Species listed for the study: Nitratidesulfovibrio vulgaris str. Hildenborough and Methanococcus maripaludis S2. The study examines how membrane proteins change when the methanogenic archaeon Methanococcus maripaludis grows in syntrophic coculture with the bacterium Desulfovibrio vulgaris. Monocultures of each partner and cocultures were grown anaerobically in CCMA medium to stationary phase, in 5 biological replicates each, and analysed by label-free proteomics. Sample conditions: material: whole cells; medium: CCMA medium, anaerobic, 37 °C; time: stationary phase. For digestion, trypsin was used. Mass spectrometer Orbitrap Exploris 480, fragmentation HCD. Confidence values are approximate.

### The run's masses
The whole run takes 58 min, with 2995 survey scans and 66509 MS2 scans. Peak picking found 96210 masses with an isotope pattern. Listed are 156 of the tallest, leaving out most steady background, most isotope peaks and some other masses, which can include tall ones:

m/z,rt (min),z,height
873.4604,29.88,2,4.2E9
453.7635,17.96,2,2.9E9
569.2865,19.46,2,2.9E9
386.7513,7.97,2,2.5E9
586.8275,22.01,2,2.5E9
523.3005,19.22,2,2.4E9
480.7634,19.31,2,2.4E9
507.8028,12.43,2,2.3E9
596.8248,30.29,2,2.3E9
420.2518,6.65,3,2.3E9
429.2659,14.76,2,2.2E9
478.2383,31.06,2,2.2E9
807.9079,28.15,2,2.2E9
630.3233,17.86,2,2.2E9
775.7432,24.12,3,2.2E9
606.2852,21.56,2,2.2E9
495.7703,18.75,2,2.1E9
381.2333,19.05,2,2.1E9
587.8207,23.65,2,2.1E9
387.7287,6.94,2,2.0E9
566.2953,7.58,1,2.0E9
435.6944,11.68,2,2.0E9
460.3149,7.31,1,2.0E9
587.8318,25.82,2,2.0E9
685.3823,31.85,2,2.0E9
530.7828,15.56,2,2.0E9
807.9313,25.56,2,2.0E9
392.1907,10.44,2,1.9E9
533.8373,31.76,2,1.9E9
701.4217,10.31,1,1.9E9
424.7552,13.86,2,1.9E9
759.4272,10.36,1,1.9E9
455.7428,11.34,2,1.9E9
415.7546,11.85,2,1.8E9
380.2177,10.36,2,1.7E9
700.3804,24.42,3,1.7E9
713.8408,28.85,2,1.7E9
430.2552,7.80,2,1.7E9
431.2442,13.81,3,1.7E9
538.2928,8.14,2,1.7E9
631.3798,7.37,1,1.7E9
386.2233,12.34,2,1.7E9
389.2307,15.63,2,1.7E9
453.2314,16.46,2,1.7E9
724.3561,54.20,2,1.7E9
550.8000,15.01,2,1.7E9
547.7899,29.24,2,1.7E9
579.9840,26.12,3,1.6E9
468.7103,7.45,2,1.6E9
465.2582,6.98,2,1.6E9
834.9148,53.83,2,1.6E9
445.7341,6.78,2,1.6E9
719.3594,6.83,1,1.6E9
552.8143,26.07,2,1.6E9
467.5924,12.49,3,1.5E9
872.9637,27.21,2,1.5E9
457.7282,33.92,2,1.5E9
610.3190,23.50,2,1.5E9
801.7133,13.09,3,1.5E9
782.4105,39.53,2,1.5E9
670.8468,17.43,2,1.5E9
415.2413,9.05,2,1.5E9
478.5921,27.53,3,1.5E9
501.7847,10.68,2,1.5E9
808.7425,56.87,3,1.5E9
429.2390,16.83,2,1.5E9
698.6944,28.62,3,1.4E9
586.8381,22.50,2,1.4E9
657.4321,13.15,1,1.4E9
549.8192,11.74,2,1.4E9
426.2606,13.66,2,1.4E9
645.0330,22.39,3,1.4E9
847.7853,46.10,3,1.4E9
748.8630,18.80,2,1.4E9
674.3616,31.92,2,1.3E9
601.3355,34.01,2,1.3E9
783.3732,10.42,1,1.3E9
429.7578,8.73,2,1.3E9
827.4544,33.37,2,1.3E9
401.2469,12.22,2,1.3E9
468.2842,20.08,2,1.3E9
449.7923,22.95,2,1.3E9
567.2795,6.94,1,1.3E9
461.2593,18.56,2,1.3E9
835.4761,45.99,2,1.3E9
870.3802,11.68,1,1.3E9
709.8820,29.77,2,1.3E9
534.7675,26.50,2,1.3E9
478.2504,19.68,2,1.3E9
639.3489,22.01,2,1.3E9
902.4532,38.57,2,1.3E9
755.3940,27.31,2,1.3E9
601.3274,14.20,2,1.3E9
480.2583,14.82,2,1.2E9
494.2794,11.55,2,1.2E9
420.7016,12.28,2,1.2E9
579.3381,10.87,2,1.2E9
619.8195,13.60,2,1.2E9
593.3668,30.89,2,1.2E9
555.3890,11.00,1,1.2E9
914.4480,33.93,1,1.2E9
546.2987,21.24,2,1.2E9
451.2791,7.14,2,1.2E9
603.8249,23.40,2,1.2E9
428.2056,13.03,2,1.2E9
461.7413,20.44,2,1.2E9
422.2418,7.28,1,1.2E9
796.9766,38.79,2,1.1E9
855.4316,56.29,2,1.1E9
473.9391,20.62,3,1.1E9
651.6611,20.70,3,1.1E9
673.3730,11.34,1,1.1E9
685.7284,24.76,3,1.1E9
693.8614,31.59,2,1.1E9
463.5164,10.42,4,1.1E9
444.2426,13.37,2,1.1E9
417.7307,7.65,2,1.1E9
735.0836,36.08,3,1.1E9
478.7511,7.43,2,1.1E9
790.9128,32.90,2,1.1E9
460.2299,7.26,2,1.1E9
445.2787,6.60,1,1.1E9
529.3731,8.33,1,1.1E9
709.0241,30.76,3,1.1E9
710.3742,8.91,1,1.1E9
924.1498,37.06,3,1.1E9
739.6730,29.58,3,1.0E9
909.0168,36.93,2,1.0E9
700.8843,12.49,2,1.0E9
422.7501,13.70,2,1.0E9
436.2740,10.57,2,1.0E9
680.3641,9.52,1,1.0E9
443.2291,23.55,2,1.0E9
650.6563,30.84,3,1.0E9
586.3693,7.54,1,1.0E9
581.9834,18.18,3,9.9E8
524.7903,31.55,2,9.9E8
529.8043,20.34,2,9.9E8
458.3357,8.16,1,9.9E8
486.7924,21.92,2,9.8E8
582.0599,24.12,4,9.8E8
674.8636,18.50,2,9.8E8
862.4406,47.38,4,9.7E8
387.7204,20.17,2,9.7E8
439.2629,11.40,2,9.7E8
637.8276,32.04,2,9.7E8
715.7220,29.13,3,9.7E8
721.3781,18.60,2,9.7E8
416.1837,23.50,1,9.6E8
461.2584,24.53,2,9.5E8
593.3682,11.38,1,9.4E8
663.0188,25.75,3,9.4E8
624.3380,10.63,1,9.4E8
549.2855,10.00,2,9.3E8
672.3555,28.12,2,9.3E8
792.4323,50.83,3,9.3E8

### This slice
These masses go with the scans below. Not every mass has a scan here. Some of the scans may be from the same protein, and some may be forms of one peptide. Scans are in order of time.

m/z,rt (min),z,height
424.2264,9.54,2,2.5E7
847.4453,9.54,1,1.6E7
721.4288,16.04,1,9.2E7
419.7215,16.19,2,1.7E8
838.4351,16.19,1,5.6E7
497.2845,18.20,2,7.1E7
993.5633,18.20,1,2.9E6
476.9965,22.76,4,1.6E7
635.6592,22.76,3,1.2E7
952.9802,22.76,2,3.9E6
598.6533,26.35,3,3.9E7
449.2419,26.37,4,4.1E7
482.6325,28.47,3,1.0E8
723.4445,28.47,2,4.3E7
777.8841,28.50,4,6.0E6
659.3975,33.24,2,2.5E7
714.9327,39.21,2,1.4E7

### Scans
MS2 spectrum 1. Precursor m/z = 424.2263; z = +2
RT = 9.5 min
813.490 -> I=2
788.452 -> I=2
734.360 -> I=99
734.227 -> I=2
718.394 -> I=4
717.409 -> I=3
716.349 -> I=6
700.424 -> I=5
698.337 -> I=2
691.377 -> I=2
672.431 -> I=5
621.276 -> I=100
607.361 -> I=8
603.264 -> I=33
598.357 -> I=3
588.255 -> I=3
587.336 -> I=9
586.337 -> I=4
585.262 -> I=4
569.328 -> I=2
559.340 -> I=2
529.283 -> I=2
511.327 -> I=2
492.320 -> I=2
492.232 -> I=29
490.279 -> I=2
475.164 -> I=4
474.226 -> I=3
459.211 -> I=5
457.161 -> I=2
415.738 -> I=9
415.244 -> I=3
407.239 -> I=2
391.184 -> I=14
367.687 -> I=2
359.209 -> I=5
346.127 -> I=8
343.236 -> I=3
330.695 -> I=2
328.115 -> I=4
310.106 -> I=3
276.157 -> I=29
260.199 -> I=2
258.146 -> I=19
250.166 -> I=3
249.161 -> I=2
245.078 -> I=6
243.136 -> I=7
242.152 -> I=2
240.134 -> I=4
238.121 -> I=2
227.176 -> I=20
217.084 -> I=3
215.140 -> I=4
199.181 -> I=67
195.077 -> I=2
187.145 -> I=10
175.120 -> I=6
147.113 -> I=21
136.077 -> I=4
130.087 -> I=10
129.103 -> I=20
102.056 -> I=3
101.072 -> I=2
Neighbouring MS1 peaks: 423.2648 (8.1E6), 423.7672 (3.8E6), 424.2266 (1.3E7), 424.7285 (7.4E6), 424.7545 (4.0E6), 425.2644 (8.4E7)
Fragment matches: 102.056 Imm-E, 129.103 y1-H2O, 130.087 y1-NH3, 147.113 y1, 199.181 a2, 215.140 internal LE-CO, 217.084 internal TD, 227.176 b2, 243.136 internal LE, 245.078 internal DE, 258.146 y2-H2O, 276.157 y2, 328.115 internal ETD-H2O, 346.127 internal ETD, 367.687 y6++, 391.184 y3, 459.211 internal LETD, 474.226 y4-H2O, 492.232 y4, 603.264 y5-H2O, 621.276 y5, 716.349 y6-H2O, 734.360 y6
Top candidate: ILETDEK (98%)

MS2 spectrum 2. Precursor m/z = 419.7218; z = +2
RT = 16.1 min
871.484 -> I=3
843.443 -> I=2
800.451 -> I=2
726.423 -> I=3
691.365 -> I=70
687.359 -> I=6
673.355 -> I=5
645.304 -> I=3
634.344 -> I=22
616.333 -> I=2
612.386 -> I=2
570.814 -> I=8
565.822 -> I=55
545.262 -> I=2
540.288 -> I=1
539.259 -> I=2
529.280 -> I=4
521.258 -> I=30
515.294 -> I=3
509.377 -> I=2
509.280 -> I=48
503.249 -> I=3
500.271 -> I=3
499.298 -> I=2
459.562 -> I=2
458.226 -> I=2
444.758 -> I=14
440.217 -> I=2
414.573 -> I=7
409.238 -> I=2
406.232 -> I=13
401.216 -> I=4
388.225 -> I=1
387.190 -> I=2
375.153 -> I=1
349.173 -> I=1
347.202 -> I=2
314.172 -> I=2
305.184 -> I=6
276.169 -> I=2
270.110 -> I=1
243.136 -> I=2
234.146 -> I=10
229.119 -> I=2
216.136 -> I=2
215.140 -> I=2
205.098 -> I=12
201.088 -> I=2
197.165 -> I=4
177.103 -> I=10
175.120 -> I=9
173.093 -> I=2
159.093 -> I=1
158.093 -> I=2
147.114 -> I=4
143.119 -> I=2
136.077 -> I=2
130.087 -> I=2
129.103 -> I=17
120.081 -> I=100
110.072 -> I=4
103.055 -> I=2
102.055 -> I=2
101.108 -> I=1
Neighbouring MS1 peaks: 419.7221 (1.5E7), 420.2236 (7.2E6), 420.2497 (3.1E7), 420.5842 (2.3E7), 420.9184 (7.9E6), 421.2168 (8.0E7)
Fragment matches: 101.108 Imm-K, 120.081 Imm-F, 129.103 y1-H2O, 130.087 y1-NH3, 147.114 y1, 173.093 internal TA, 177.103 a2, 205.098 b2, 216.136 y2-H2O, 229.119 internal ID, 234.146 y2, 305.184 y3, 375.153 internal DTAS, 387.190 internal GIDT, 388.225 y4-H2O, 406.232 y4, 503.249 y5-H2O, 521.258 y5, 616.333 y6-H2O, 634.344 y6, 673.355 y7-H2O, 691.365 y7
Top candidate: FGIDTASK (99%)

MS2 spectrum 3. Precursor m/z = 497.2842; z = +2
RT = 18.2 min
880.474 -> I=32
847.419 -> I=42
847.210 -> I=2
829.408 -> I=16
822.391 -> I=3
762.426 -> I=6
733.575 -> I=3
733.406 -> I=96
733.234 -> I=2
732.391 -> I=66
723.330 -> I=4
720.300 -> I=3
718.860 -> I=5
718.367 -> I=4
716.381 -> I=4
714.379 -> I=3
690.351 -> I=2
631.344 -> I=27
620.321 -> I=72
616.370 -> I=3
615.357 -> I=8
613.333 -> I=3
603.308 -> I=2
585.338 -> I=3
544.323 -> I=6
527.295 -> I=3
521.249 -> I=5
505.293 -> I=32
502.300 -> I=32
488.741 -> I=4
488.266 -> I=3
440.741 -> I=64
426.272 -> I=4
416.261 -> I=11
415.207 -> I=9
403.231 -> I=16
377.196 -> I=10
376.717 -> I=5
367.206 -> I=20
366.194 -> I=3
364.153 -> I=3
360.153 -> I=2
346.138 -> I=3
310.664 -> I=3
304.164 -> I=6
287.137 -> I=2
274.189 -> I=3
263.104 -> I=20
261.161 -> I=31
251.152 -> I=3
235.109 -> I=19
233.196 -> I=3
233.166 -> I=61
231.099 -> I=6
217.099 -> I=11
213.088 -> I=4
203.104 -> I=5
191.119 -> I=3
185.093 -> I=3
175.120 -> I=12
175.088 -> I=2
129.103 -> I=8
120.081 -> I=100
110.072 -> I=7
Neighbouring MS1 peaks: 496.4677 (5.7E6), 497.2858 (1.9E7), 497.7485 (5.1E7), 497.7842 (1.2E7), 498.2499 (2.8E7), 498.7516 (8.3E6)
Fragment matches: 120.081 Imm-F, 175.120 y1, 233.166 a2, 261.161 b2, 310.664 y5++, 366.194 b6-NH3++, 367.206 y6++, 377.196 y3, 440.741 y7++, 488.266 y4-NH3, 505.293 y4, 620.321 y5, 716.381 y6-NH3, 733.406 y6, 880.474 y7
Top candidate: IFIDKMAR (99%)
Likely co-fragmented peptide: FDTEVVRE/2 at m/z 497.75, with 263.104 b2, 304.164 y2, 364.153 b3, 403.231 y3, 502.300 y4, 631.344 y5, 732.391 y6, 847.419 y7

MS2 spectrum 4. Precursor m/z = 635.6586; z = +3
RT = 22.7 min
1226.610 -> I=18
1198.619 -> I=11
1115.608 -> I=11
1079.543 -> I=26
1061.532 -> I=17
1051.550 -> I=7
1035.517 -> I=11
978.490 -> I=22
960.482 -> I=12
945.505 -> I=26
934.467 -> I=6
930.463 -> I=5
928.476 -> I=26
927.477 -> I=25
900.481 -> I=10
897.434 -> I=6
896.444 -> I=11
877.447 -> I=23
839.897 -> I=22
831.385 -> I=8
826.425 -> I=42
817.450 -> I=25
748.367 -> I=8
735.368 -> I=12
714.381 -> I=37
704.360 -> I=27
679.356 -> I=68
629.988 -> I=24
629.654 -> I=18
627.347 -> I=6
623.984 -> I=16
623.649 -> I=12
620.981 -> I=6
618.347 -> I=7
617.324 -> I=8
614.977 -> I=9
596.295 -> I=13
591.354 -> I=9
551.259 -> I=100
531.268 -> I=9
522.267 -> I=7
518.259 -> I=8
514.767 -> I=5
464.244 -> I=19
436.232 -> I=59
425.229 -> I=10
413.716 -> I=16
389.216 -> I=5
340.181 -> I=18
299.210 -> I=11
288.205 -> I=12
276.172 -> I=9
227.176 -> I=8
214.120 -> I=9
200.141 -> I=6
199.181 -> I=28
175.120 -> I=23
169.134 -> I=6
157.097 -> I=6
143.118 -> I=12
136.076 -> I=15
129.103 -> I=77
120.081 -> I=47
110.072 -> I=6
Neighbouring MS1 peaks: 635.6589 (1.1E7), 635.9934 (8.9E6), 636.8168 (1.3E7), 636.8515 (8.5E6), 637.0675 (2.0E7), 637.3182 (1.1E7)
Fragment matches: 120.081 Imm-F, 136.076 Imm-Y, 175.120 y1, 199.181 a2, 227.176 b2, 276.172 internal FK, 340.181 y6++, 413.716 y7++, 436.232 y4, 464.244 y8++, 514.767 y9++, 531.268 b9-H2O++, 551.259 y5, 596.295 y10++, 629.654 precursor-H2O+++, 629.988 precursor-NH3+++, 679.356 y6, 714.381 b6, 735.368 b12++, 826.425 y7, 831.385 y14-NH3++, 839.897 y14++, 877.447 b7, 896.444 y15++, 927.477 y8, 928.476 y8 13C, 960.482 b8-H2O, 978.490 b8, 1051.550 a9, 1061.532 b9-H2O, 1079.543 b9, 1198.619 a10, 1226.610 b10
Top candidate: LISREDYTTFKDGGFR (99%)
Likely co-fragmented peptide: GVGIQLSVENQK/2 at m/z 636.36, with 157.097 b2, 214.120 b3, 389.216 y3, 518.259 y4, 617.324 y5, 704.360 y6, 817.450 y7, 945.505 y8, 1115.608 y10

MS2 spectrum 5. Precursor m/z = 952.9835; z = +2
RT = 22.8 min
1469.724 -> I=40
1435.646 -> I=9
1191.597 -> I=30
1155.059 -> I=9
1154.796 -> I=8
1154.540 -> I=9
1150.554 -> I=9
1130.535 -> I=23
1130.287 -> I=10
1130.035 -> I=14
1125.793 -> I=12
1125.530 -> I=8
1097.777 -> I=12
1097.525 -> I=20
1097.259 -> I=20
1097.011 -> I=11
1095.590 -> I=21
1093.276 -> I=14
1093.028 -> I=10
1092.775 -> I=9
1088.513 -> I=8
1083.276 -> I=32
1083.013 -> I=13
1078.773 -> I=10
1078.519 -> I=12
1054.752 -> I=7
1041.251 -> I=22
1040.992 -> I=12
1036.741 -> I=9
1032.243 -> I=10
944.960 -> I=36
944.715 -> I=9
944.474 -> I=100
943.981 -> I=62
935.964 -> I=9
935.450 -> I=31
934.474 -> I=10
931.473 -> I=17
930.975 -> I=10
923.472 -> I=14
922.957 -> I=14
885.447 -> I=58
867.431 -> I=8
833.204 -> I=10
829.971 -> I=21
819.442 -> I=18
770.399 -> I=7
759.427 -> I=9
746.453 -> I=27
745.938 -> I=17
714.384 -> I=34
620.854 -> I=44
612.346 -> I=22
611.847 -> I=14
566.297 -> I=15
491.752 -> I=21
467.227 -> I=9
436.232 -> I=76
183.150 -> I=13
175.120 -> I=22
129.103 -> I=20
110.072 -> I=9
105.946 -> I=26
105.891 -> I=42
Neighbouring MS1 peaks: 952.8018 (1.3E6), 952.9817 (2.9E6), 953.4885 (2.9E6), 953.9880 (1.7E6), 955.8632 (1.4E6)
Same neutral mass as scan 4, at another charge and at about the same time. Recurring here: that scan's b6, y1 and y4.
Fragment matches: 175.120 y1, 436.232 y4, 714.384 b6, 943.981 precursor-H2O++, 944.474 precursor-NH3++, 1191.597 y10, 1435.646 y12, 1469.724 b12
Top candidate: LISREDYTTFKDGGFR (90%)

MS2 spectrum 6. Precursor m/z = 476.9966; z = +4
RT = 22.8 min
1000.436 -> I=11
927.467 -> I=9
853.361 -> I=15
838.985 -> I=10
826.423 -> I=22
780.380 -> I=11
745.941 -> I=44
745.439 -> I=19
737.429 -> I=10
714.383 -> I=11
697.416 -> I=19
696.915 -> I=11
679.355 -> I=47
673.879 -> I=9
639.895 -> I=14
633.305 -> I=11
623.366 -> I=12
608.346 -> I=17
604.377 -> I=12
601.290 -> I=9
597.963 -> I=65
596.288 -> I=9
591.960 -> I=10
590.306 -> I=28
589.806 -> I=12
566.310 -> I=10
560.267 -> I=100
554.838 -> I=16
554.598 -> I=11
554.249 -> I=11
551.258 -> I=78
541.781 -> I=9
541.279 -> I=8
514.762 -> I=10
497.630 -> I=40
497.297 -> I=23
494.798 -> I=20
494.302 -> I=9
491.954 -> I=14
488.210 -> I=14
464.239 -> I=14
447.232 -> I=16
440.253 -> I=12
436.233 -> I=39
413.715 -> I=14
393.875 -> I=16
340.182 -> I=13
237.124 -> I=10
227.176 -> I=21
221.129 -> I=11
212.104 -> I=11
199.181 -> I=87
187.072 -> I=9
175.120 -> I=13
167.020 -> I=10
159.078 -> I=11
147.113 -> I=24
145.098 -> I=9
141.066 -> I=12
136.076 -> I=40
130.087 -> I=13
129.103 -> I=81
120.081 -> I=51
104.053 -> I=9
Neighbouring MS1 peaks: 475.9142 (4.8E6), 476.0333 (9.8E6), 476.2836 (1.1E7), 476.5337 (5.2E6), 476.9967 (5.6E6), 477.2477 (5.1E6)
The same neutral mass as scan 4, in a different charge state and at about the same time. Recurring here: scan 4's y6, y6++, y7, y7++, y8, y8++, y9++ and y10++.
Fragment matches: 120.081 Imm-F, 136.076 Imm-Y, 175.120 y1, 199.181 a2, 227.176 b2, 340.182 y6++, 413.715 y7++, 436.233 y4, 464.239 y8++, 488.210 internal SRED, 514.762 y9++, 551.258 y5, 560.267 y14+++, 596.288 y10++, 597.963 y15+++, 679.355 y6, 714.383 b6, 826.423 y7, 927.467 y8
Top candidate: LISREDYTTFKDGGFR (99%)

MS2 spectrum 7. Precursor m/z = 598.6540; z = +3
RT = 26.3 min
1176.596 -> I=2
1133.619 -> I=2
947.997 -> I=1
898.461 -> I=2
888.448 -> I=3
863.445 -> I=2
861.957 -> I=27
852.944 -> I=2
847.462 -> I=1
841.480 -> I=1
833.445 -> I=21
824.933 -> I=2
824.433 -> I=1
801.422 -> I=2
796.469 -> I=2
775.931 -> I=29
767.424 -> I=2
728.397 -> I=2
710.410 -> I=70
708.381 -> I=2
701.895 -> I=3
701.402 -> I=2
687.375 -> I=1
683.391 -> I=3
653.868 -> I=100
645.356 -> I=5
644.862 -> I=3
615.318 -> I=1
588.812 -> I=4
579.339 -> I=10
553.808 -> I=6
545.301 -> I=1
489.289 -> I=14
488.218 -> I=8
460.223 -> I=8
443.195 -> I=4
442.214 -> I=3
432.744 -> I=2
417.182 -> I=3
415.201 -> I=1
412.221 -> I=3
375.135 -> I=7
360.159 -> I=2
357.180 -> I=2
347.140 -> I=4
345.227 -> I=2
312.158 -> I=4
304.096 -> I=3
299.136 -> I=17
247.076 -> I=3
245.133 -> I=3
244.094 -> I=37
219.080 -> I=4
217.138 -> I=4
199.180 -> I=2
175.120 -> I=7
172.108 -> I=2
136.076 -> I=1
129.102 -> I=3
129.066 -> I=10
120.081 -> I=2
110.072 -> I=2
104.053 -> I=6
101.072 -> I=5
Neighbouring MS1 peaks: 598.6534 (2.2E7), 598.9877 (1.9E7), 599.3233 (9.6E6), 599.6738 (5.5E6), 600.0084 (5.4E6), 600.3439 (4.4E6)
Fragment matches: 101.072 a2, 104.053 Imm-M, 110.072 Imm-H, 129.066 b2, 175.120 y1, 217.138 internal ML-CO, 219.080 internal DM-CO, 244.094 b3, 245.133 internal ML, 247.076 internal DM, 304.096 internal GDM, 345.227 y3, 347.140 a4, 360.159 internal DML, 375.135 b4, 417.182 internal GDML, 432.744 y7++, 460.223 a5, 488.218 b5, 489.289 y8++, 545.301 y9-NH3++, 553.808 y9++, 579.339 y5, 588.812 y10-NH3++, 644.862 y11-H2O++, 645.356 y11-NH3++, 653.868 y11++, 701.402 y12-H2O++, 701.895 y12-NH3++, 708.381 y6, 710.410 y12++, 767.424 y13-NH3++, 775.931 y13++, 824.433 y14-H2O++, 824.933 y14-NH3++, 833.445 y14++, 847.462 y7-NH3, 852.944 y15-H2O++, 861.957 y15++
Top candidate: AGDMLISEIREPHGLR (99%)

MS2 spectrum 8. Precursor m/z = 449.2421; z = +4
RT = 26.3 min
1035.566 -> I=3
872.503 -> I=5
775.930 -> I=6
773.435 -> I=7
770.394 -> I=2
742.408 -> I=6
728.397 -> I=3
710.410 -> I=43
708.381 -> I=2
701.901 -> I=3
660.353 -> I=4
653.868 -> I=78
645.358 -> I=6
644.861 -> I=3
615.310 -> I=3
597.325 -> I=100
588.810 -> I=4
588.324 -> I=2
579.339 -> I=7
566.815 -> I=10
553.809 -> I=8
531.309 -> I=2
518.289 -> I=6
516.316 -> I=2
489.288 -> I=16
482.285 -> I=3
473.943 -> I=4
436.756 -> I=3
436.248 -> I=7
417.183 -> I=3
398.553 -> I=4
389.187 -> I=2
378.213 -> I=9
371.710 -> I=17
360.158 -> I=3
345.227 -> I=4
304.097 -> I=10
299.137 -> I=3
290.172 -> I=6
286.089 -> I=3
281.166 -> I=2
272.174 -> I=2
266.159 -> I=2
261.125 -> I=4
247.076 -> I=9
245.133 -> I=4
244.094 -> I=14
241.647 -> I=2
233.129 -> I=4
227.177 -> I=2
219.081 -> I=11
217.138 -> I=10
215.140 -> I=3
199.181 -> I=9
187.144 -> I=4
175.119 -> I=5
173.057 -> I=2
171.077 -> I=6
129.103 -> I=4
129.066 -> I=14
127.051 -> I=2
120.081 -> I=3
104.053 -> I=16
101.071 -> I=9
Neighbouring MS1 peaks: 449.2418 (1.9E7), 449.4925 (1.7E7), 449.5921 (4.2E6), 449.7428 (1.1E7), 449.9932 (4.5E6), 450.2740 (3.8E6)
The same neutral mass as scan 7, in a different charge state and at about the same time. Recurring here: that scan's y3, y5, y6, y8++, y9++, y11++, y12++ and y13++.
Fragment matches: 101.071 a2, 104.053 Imm-M, 129.066 b2, 173.057 internal GD, 175.119 y1, 199.181 internal LI-CO, 217.138 internal ML-CO, 219.081 internal DM-CO, 227.177 internal LI, 241.647 y4++, 244.094 b3, 245.133 internal ML, 247.076 internal DM, 290.172 y5++, 304.097 internal GDM, 345.227 y3, 360.158 internal DML, 398.553 y10+++, 417.183 internal GDML, 436.248 y11+++, 473.943 y12+++, 482.285 y4, 489.288 y8++, 553.809 y9++, 579.339 y5, 588.324 y10-H2O++, 588.810 y10-NH3++, 597.325 y10++, 644.861 y11-H2O++, 645.358 y11-NH3++, 653.868 y11++, 701.901 y12-NH3++, 708.381 y6, 710.410 y12++, 775.930 y13++
Top candidate: AGDMLISEIREPHGLR (99%)

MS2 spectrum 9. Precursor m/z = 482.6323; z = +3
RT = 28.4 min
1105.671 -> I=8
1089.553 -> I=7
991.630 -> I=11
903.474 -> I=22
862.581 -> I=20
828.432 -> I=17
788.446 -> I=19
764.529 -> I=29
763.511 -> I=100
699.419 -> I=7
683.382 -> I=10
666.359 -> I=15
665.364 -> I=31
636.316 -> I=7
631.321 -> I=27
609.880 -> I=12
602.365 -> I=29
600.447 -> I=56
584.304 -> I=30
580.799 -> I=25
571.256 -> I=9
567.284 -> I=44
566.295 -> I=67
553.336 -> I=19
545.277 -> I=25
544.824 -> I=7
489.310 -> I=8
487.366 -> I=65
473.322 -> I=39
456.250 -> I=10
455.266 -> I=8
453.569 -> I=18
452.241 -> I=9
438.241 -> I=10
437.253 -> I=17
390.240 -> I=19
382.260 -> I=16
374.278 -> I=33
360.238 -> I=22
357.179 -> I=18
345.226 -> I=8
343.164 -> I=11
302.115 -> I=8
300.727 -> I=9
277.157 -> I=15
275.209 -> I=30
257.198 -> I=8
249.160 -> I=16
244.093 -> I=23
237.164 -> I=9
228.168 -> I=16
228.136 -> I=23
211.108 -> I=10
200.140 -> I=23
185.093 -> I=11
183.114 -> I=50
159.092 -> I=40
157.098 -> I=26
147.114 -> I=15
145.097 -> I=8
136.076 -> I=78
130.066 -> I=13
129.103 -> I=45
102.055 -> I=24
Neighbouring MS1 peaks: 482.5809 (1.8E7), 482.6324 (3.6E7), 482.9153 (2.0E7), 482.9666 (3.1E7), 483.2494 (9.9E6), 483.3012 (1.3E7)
Fragment matches: 102.055 Imm-E, 129.103 y1-H2O, 136.076 Imm-Y, 147.114 y1, 200.140 a2, 211.108 b2-NH3, 228.136 b2, 244.093 internal NE, 249.160 internal YI-CO, 257.198 y2-H2O, 275.209 y2, 277.157 internal YI, 300.727 y5++, 343.164 internal NEV, 374.278 y3, 382.260 y6++, 390.240 internal YII, 437.253 b4-H2O, 438.241 b4-NH3, 455.266 b4, 456.250 internal VLNE, 487.366 y4, 489.310 internal VYII, 544.824 y9-NH3++, 553.336 y9++, 566.295 b5-H2O, 567.284 b5-NH3, 584.304 b5, 600.447 y5, 609.880 y10++, 665.364 b6-H2O, 666.359 b6-NH3, 683.382 b6, 763.511 y6, 828.432 b7-H2O, 862.581 y7, 991.630 y8, 1105.671 y9
Top candidate: QVLNEVYIIVKK (99%)
Likely co-fragmented peptide: SPTAWDWELGRK/3 at m/z 482.58, with 185.093 b2, 357.179 b4, 360.238 y3, 473.322 y4, 602.365 y5, 788.446 y6, 903.474 y7, 1089.553 y8

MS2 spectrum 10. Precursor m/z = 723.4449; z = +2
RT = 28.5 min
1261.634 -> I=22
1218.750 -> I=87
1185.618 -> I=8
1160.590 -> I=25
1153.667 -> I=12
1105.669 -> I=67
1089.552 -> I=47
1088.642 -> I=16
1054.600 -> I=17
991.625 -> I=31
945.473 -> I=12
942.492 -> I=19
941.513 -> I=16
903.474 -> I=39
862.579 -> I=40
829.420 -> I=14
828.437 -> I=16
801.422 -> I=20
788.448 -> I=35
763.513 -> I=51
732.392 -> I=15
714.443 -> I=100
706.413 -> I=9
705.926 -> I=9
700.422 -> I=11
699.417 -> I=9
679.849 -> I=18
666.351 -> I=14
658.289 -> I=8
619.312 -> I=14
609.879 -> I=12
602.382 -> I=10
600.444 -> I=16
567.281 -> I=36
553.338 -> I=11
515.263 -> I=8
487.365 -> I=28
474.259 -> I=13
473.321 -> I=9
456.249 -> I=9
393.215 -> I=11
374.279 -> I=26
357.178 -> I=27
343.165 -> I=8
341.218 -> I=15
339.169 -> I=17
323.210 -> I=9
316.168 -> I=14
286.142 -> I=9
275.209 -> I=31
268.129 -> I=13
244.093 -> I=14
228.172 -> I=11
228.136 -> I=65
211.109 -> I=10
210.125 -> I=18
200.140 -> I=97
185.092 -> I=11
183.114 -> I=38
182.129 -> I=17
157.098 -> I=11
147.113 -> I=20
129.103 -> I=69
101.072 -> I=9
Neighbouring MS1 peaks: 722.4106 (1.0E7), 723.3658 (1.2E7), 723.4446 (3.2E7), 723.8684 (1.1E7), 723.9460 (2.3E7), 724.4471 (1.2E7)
The same neutral mass as scan 9, at another charge and at about the same time. The peaks in common include that scan's y4, y5, y6, y7, y8, y9, y9++ and y10++.
Fragment matches: 101.072 a1, 129.103 y1-H2O, 147.113 y1, 200.140 a2, 210.125 b2-H2O, 211.109 b2-NH3, 228.136 b2, 228.172 internal VK, 244.093 internal NE, 275.209 y2, 323.210 b3-H2O, 341.218 b3, 343.165 internal NEV, 374.279 y3, 456.249 internal VLNE, 487.365 y4, 553.338 y9++, 567.281 b5-NH3, 600.444 y5, 609.879 y10++, 666.351 b6-NH3, 714.443 precursor-H2O++, 763.513 y6, 828.437 b7-H2O, 829.420 b7-NH3, 862.579 y7, 941.513 b8-H2O, 942.492 b8-NH3, 991.625 y8, 1054.600 b9-H2O, 1088.642 y9-NH3, 1105.669 y9, 1153.667 b10-H2O, 1218.750 y10
Top candidate: QVLNEVYIIVKK (99%)
Likely co-fragmented peptide: SPTAWDWELGRK/2 at m/z 723.37, with 185.092 b2, 286.142 b3, 357.178 b4, 473.321 y4, 658.289 b6, 788.448 y6, 903.474 y7, 1089.552 y8, 1160.590 y9, 1261.634 y10

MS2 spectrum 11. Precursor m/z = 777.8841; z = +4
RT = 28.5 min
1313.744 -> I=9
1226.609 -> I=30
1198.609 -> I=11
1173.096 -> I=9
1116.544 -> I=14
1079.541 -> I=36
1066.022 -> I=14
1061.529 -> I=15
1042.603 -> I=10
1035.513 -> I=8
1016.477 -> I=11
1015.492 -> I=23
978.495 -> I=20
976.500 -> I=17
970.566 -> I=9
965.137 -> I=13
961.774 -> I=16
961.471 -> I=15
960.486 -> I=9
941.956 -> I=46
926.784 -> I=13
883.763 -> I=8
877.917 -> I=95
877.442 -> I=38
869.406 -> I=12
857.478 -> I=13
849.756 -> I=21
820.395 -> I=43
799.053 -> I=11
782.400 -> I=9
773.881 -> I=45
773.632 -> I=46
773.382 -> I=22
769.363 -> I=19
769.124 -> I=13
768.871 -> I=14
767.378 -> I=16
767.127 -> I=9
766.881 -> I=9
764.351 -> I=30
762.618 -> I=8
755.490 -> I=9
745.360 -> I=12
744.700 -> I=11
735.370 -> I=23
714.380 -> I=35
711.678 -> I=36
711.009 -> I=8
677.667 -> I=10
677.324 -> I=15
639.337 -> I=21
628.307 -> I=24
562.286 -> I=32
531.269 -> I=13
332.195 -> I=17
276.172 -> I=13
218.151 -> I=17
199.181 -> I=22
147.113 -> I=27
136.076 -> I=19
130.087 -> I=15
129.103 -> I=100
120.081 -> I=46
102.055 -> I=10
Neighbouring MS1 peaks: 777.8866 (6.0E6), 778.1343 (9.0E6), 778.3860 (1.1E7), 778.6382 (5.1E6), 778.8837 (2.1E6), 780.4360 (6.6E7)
Against scan 6, this peptide measures about 1203.55 Da heavier. Shared peaks include scan 6's b6. Moved by the same mass, divided by the ion's charge: that scan's y6++ to 941.956 (y17++ here), y7++ to 1015.492 (y18++ here), y8++ to 1066.022 (y19++ here).
Fragment matches: 102.055 Imm-E, 120.081 Imm-F, 129.103 y1-H2O, 130.087 y1-NH3, 136.076 Imm-Y, 147.113 y1, 199.181 a2, 218.151 y2, 276.172 internal FK, 332.195 y3, 531.269 b9-H2O++, 562.286 y5, 628.307 y17+++, 677.324 y18+++, 711.009 y19+++, 711.678 b18+++, 714.380 b6, 735.370 b12++, 744.700 b19+++, 764.351 y7, 773.382 precursor-H2O++++, 773.632 precursor-NH3++++, 773.881 precursor-NH3++++ 13C, 782.400 b20+++, 799.053 y21+++, 820.395 y15++, 849.756 b22+++, 877.442 b7, 877.917 y16++, 941.956 y17++, 960.486 b8-H2O, 961.471 b8-NH3, 976.500 y9, 978.495 b8, 1015.492 y18++, 1061.529 b9-H2O, 1066.022 y19++, 1079.541 b9, 1116.544 b19++, 1173.096 b20++, 1198.609 a10, 1226.609 b10
Top candidate: LISREDYTTFKDGGFRMDVISDTENAK (99%)

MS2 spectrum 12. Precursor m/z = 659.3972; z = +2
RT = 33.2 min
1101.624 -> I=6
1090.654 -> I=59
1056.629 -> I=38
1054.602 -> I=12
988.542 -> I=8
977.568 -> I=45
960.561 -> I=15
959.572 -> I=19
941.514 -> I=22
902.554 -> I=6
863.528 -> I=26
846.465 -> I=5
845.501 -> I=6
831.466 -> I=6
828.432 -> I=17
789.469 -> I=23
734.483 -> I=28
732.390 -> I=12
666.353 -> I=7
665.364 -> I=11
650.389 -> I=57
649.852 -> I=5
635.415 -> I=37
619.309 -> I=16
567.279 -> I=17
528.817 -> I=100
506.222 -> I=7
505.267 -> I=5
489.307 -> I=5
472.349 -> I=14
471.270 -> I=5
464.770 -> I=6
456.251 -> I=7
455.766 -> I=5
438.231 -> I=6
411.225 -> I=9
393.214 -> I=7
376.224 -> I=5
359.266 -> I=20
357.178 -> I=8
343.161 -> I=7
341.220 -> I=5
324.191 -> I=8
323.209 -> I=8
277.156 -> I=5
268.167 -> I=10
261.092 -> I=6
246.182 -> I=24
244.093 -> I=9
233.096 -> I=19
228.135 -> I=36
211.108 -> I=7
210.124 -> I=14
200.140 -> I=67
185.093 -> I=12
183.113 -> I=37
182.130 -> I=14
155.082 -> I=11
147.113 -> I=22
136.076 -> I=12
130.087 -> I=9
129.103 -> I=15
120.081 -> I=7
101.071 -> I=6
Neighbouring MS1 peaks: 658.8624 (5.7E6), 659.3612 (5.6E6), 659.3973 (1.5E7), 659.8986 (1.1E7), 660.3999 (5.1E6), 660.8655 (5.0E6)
Against scan 9, this peptide measures about 128.10 Da lighter. The peaks in common include scan 9's b2 and y1. Moved by the same mass: that scan's y3 to 246.182 (y2 here), y4 to 359.266 (y3 here), y5 to 472.349 (y4 here), y6 to 635.415 (y5 here), y7 to 734.483 (y6 here).
Fragment matches: 101.071 a1, 129.103 y1-H2O, 130.087 y1-NH3, 136.076 Imm-Y, 147.113 y1, 200.140 a2, 210.124 b2-H2O, 211.108 b2-NH3, 228.135 b2, 244.093 internal NE, 246.182 y2, 277.156 internal YI, 323.209 b3-H2O, 324.191 b3-NH3, 341.220 b3, 343.161 internal NEV, 357.178 internal LNE, 359.266 y3, 376.224 internal VYI, 472.349 y4, 489.307 internal VYII, 505.267 internal EVYI, 506.222 internal NEVY, 567.279 b5-NH3, 635.415 y5, 650.389 precursor-H2O++, 665.364 b6-H2O, 666.353 b6-NH3, 734.483 y6, 828.432 b7-H2O, 863.528 y7, 941.514 b8-H2O, 977.568 y8, 1054.602 b9-H2O, 1090.654 y9
Top candidate: QVLNEVYIIVK (99%)
Likely co-fragmented peptide: EMPGLMELIRK/2 at m/z 658.86, with 261.092 b2, 789.469 y6, 902.554 y7, 959.572 y8, 1056.629 y9

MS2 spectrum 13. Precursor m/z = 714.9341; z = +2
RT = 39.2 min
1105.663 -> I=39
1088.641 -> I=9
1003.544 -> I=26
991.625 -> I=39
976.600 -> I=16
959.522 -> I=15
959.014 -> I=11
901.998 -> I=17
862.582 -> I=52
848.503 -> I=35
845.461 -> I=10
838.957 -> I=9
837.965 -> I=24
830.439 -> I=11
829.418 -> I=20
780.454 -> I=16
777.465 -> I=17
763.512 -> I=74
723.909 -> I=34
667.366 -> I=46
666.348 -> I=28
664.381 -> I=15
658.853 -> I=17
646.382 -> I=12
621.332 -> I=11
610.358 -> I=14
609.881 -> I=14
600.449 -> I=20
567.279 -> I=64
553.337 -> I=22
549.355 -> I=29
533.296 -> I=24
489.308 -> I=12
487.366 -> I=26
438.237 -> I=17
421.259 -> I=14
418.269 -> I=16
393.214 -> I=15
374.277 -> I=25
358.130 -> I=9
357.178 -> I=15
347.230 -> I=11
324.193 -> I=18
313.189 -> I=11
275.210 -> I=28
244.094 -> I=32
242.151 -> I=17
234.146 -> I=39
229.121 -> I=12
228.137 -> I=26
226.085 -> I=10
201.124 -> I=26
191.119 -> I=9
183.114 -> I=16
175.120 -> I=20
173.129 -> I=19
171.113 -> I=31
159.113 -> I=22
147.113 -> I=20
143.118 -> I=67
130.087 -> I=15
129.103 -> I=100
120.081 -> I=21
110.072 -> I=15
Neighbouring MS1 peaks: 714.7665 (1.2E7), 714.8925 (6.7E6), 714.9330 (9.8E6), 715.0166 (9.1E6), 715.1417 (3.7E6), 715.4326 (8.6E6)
Against scan 9, this peptide measures about 17.02 Da lighter. The peaks in common include scan 9's y4, y5, y6, y7, y8, y9, y9++ and y10++. Shifted by that mass: that scan's b4 to 438.237, b5 to 567.279, b6 to 666.348.
Fragment matches: 129.103 y1-H2O, 130.087 y1-NH3, 147.113 y1, 183.114 a2, 275.210 y2, 324.193 b3, 357.178 internal LNE, 374.277 y3, 438.237 b4, 487.366 y4, 489.308 internal VYII, 553.337 y9++, 567.279 b5, 600.449 y5, 609.881 y10++, 666.348 b6, 763.512 y6, 829.418 b7, 862.582 y7, 991.625 y8, 1088.641 y9-NH3, 1105.663 y9
Top candidate: (-17.03)-QVLNEVYIIVKK (99%)

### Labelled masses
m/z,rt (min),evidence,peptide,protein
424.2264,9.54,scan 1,ILETDEK,HesB-like protein (A0A2L1CA17)
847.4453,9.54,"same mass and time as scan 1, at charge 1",ILETDEK,HesB-like protein (A0A2L1CA17)
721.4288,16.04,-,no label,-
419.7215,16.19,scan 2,FGIDTASK,HesB-like protein (A0A2L1CA17)
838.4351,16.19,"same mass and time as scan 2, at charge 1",FGIDTASK,HesB-like protein (A0A2L1CA17)
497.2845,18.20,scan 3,IFIDKMAR,HesB-like protein (A0A2L1CA17)
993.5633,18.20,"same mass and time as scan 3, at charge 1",IFIDKMAR,HesB-like protein (A0A2L1CA17)
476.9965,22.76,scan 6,LISREDYTTFKDGGFR,Cupin type-2 domain-containing protein (Q72CP2)
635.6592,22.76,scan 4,LISREDYTTFKDGGFR,Cupin type-2 domain-containing protein (Q72CP2)
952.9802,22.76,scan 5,LISREDYTTFKDGGFR,Cupin type-2 domain-containing protein (Q72CP2)
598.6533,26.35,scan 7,AGDMLISEIREPHGLR,Cupin type-2 domain-containing protein (Q72CP2)
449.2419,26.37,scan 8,AGDMLISEIREPHGLR,Cupin type-2 domain-containing protein (Q72CP2)
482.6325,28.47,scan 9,QVLNEVYIIVKK,HesB-like protein (A0A2L1CA17)
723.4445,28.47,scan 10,QVLNEVYIIVKK,HesB-like protein (A0A2L1CA17)
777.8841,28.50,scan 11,LISREDYTTFKDGGFRMDVISDTENAK,Cupin type-2 domain-containing protein (Q72CP2)
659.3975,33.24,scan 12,QVLNEVYIIVK,HesB-like protein (A0A2L1CA17)
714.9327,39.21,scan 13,(-17.03)-QVLNEVYIIVKK,HesB-like protein (A0A2L1CA17)

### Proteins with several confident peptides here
- Scans 1, 2, 3, 9, 10, 12 and 13: 5 peptides of HesB-like protein (MMJJ_08070, A0A2L1CA17, Methanococcus maripaludis). These scans cover residues 40-54 and 62-81 of its 98 residues.
- Scans 4, 5, 6, 7, 8 and 11: 3 peptides of Cupin type-2 domain-containing protein (DVU_1241, Q72CP2, Nitratidesulfovibrio vulgaris). These scans cover residues 3-29 and 75-90 of its 105 residues.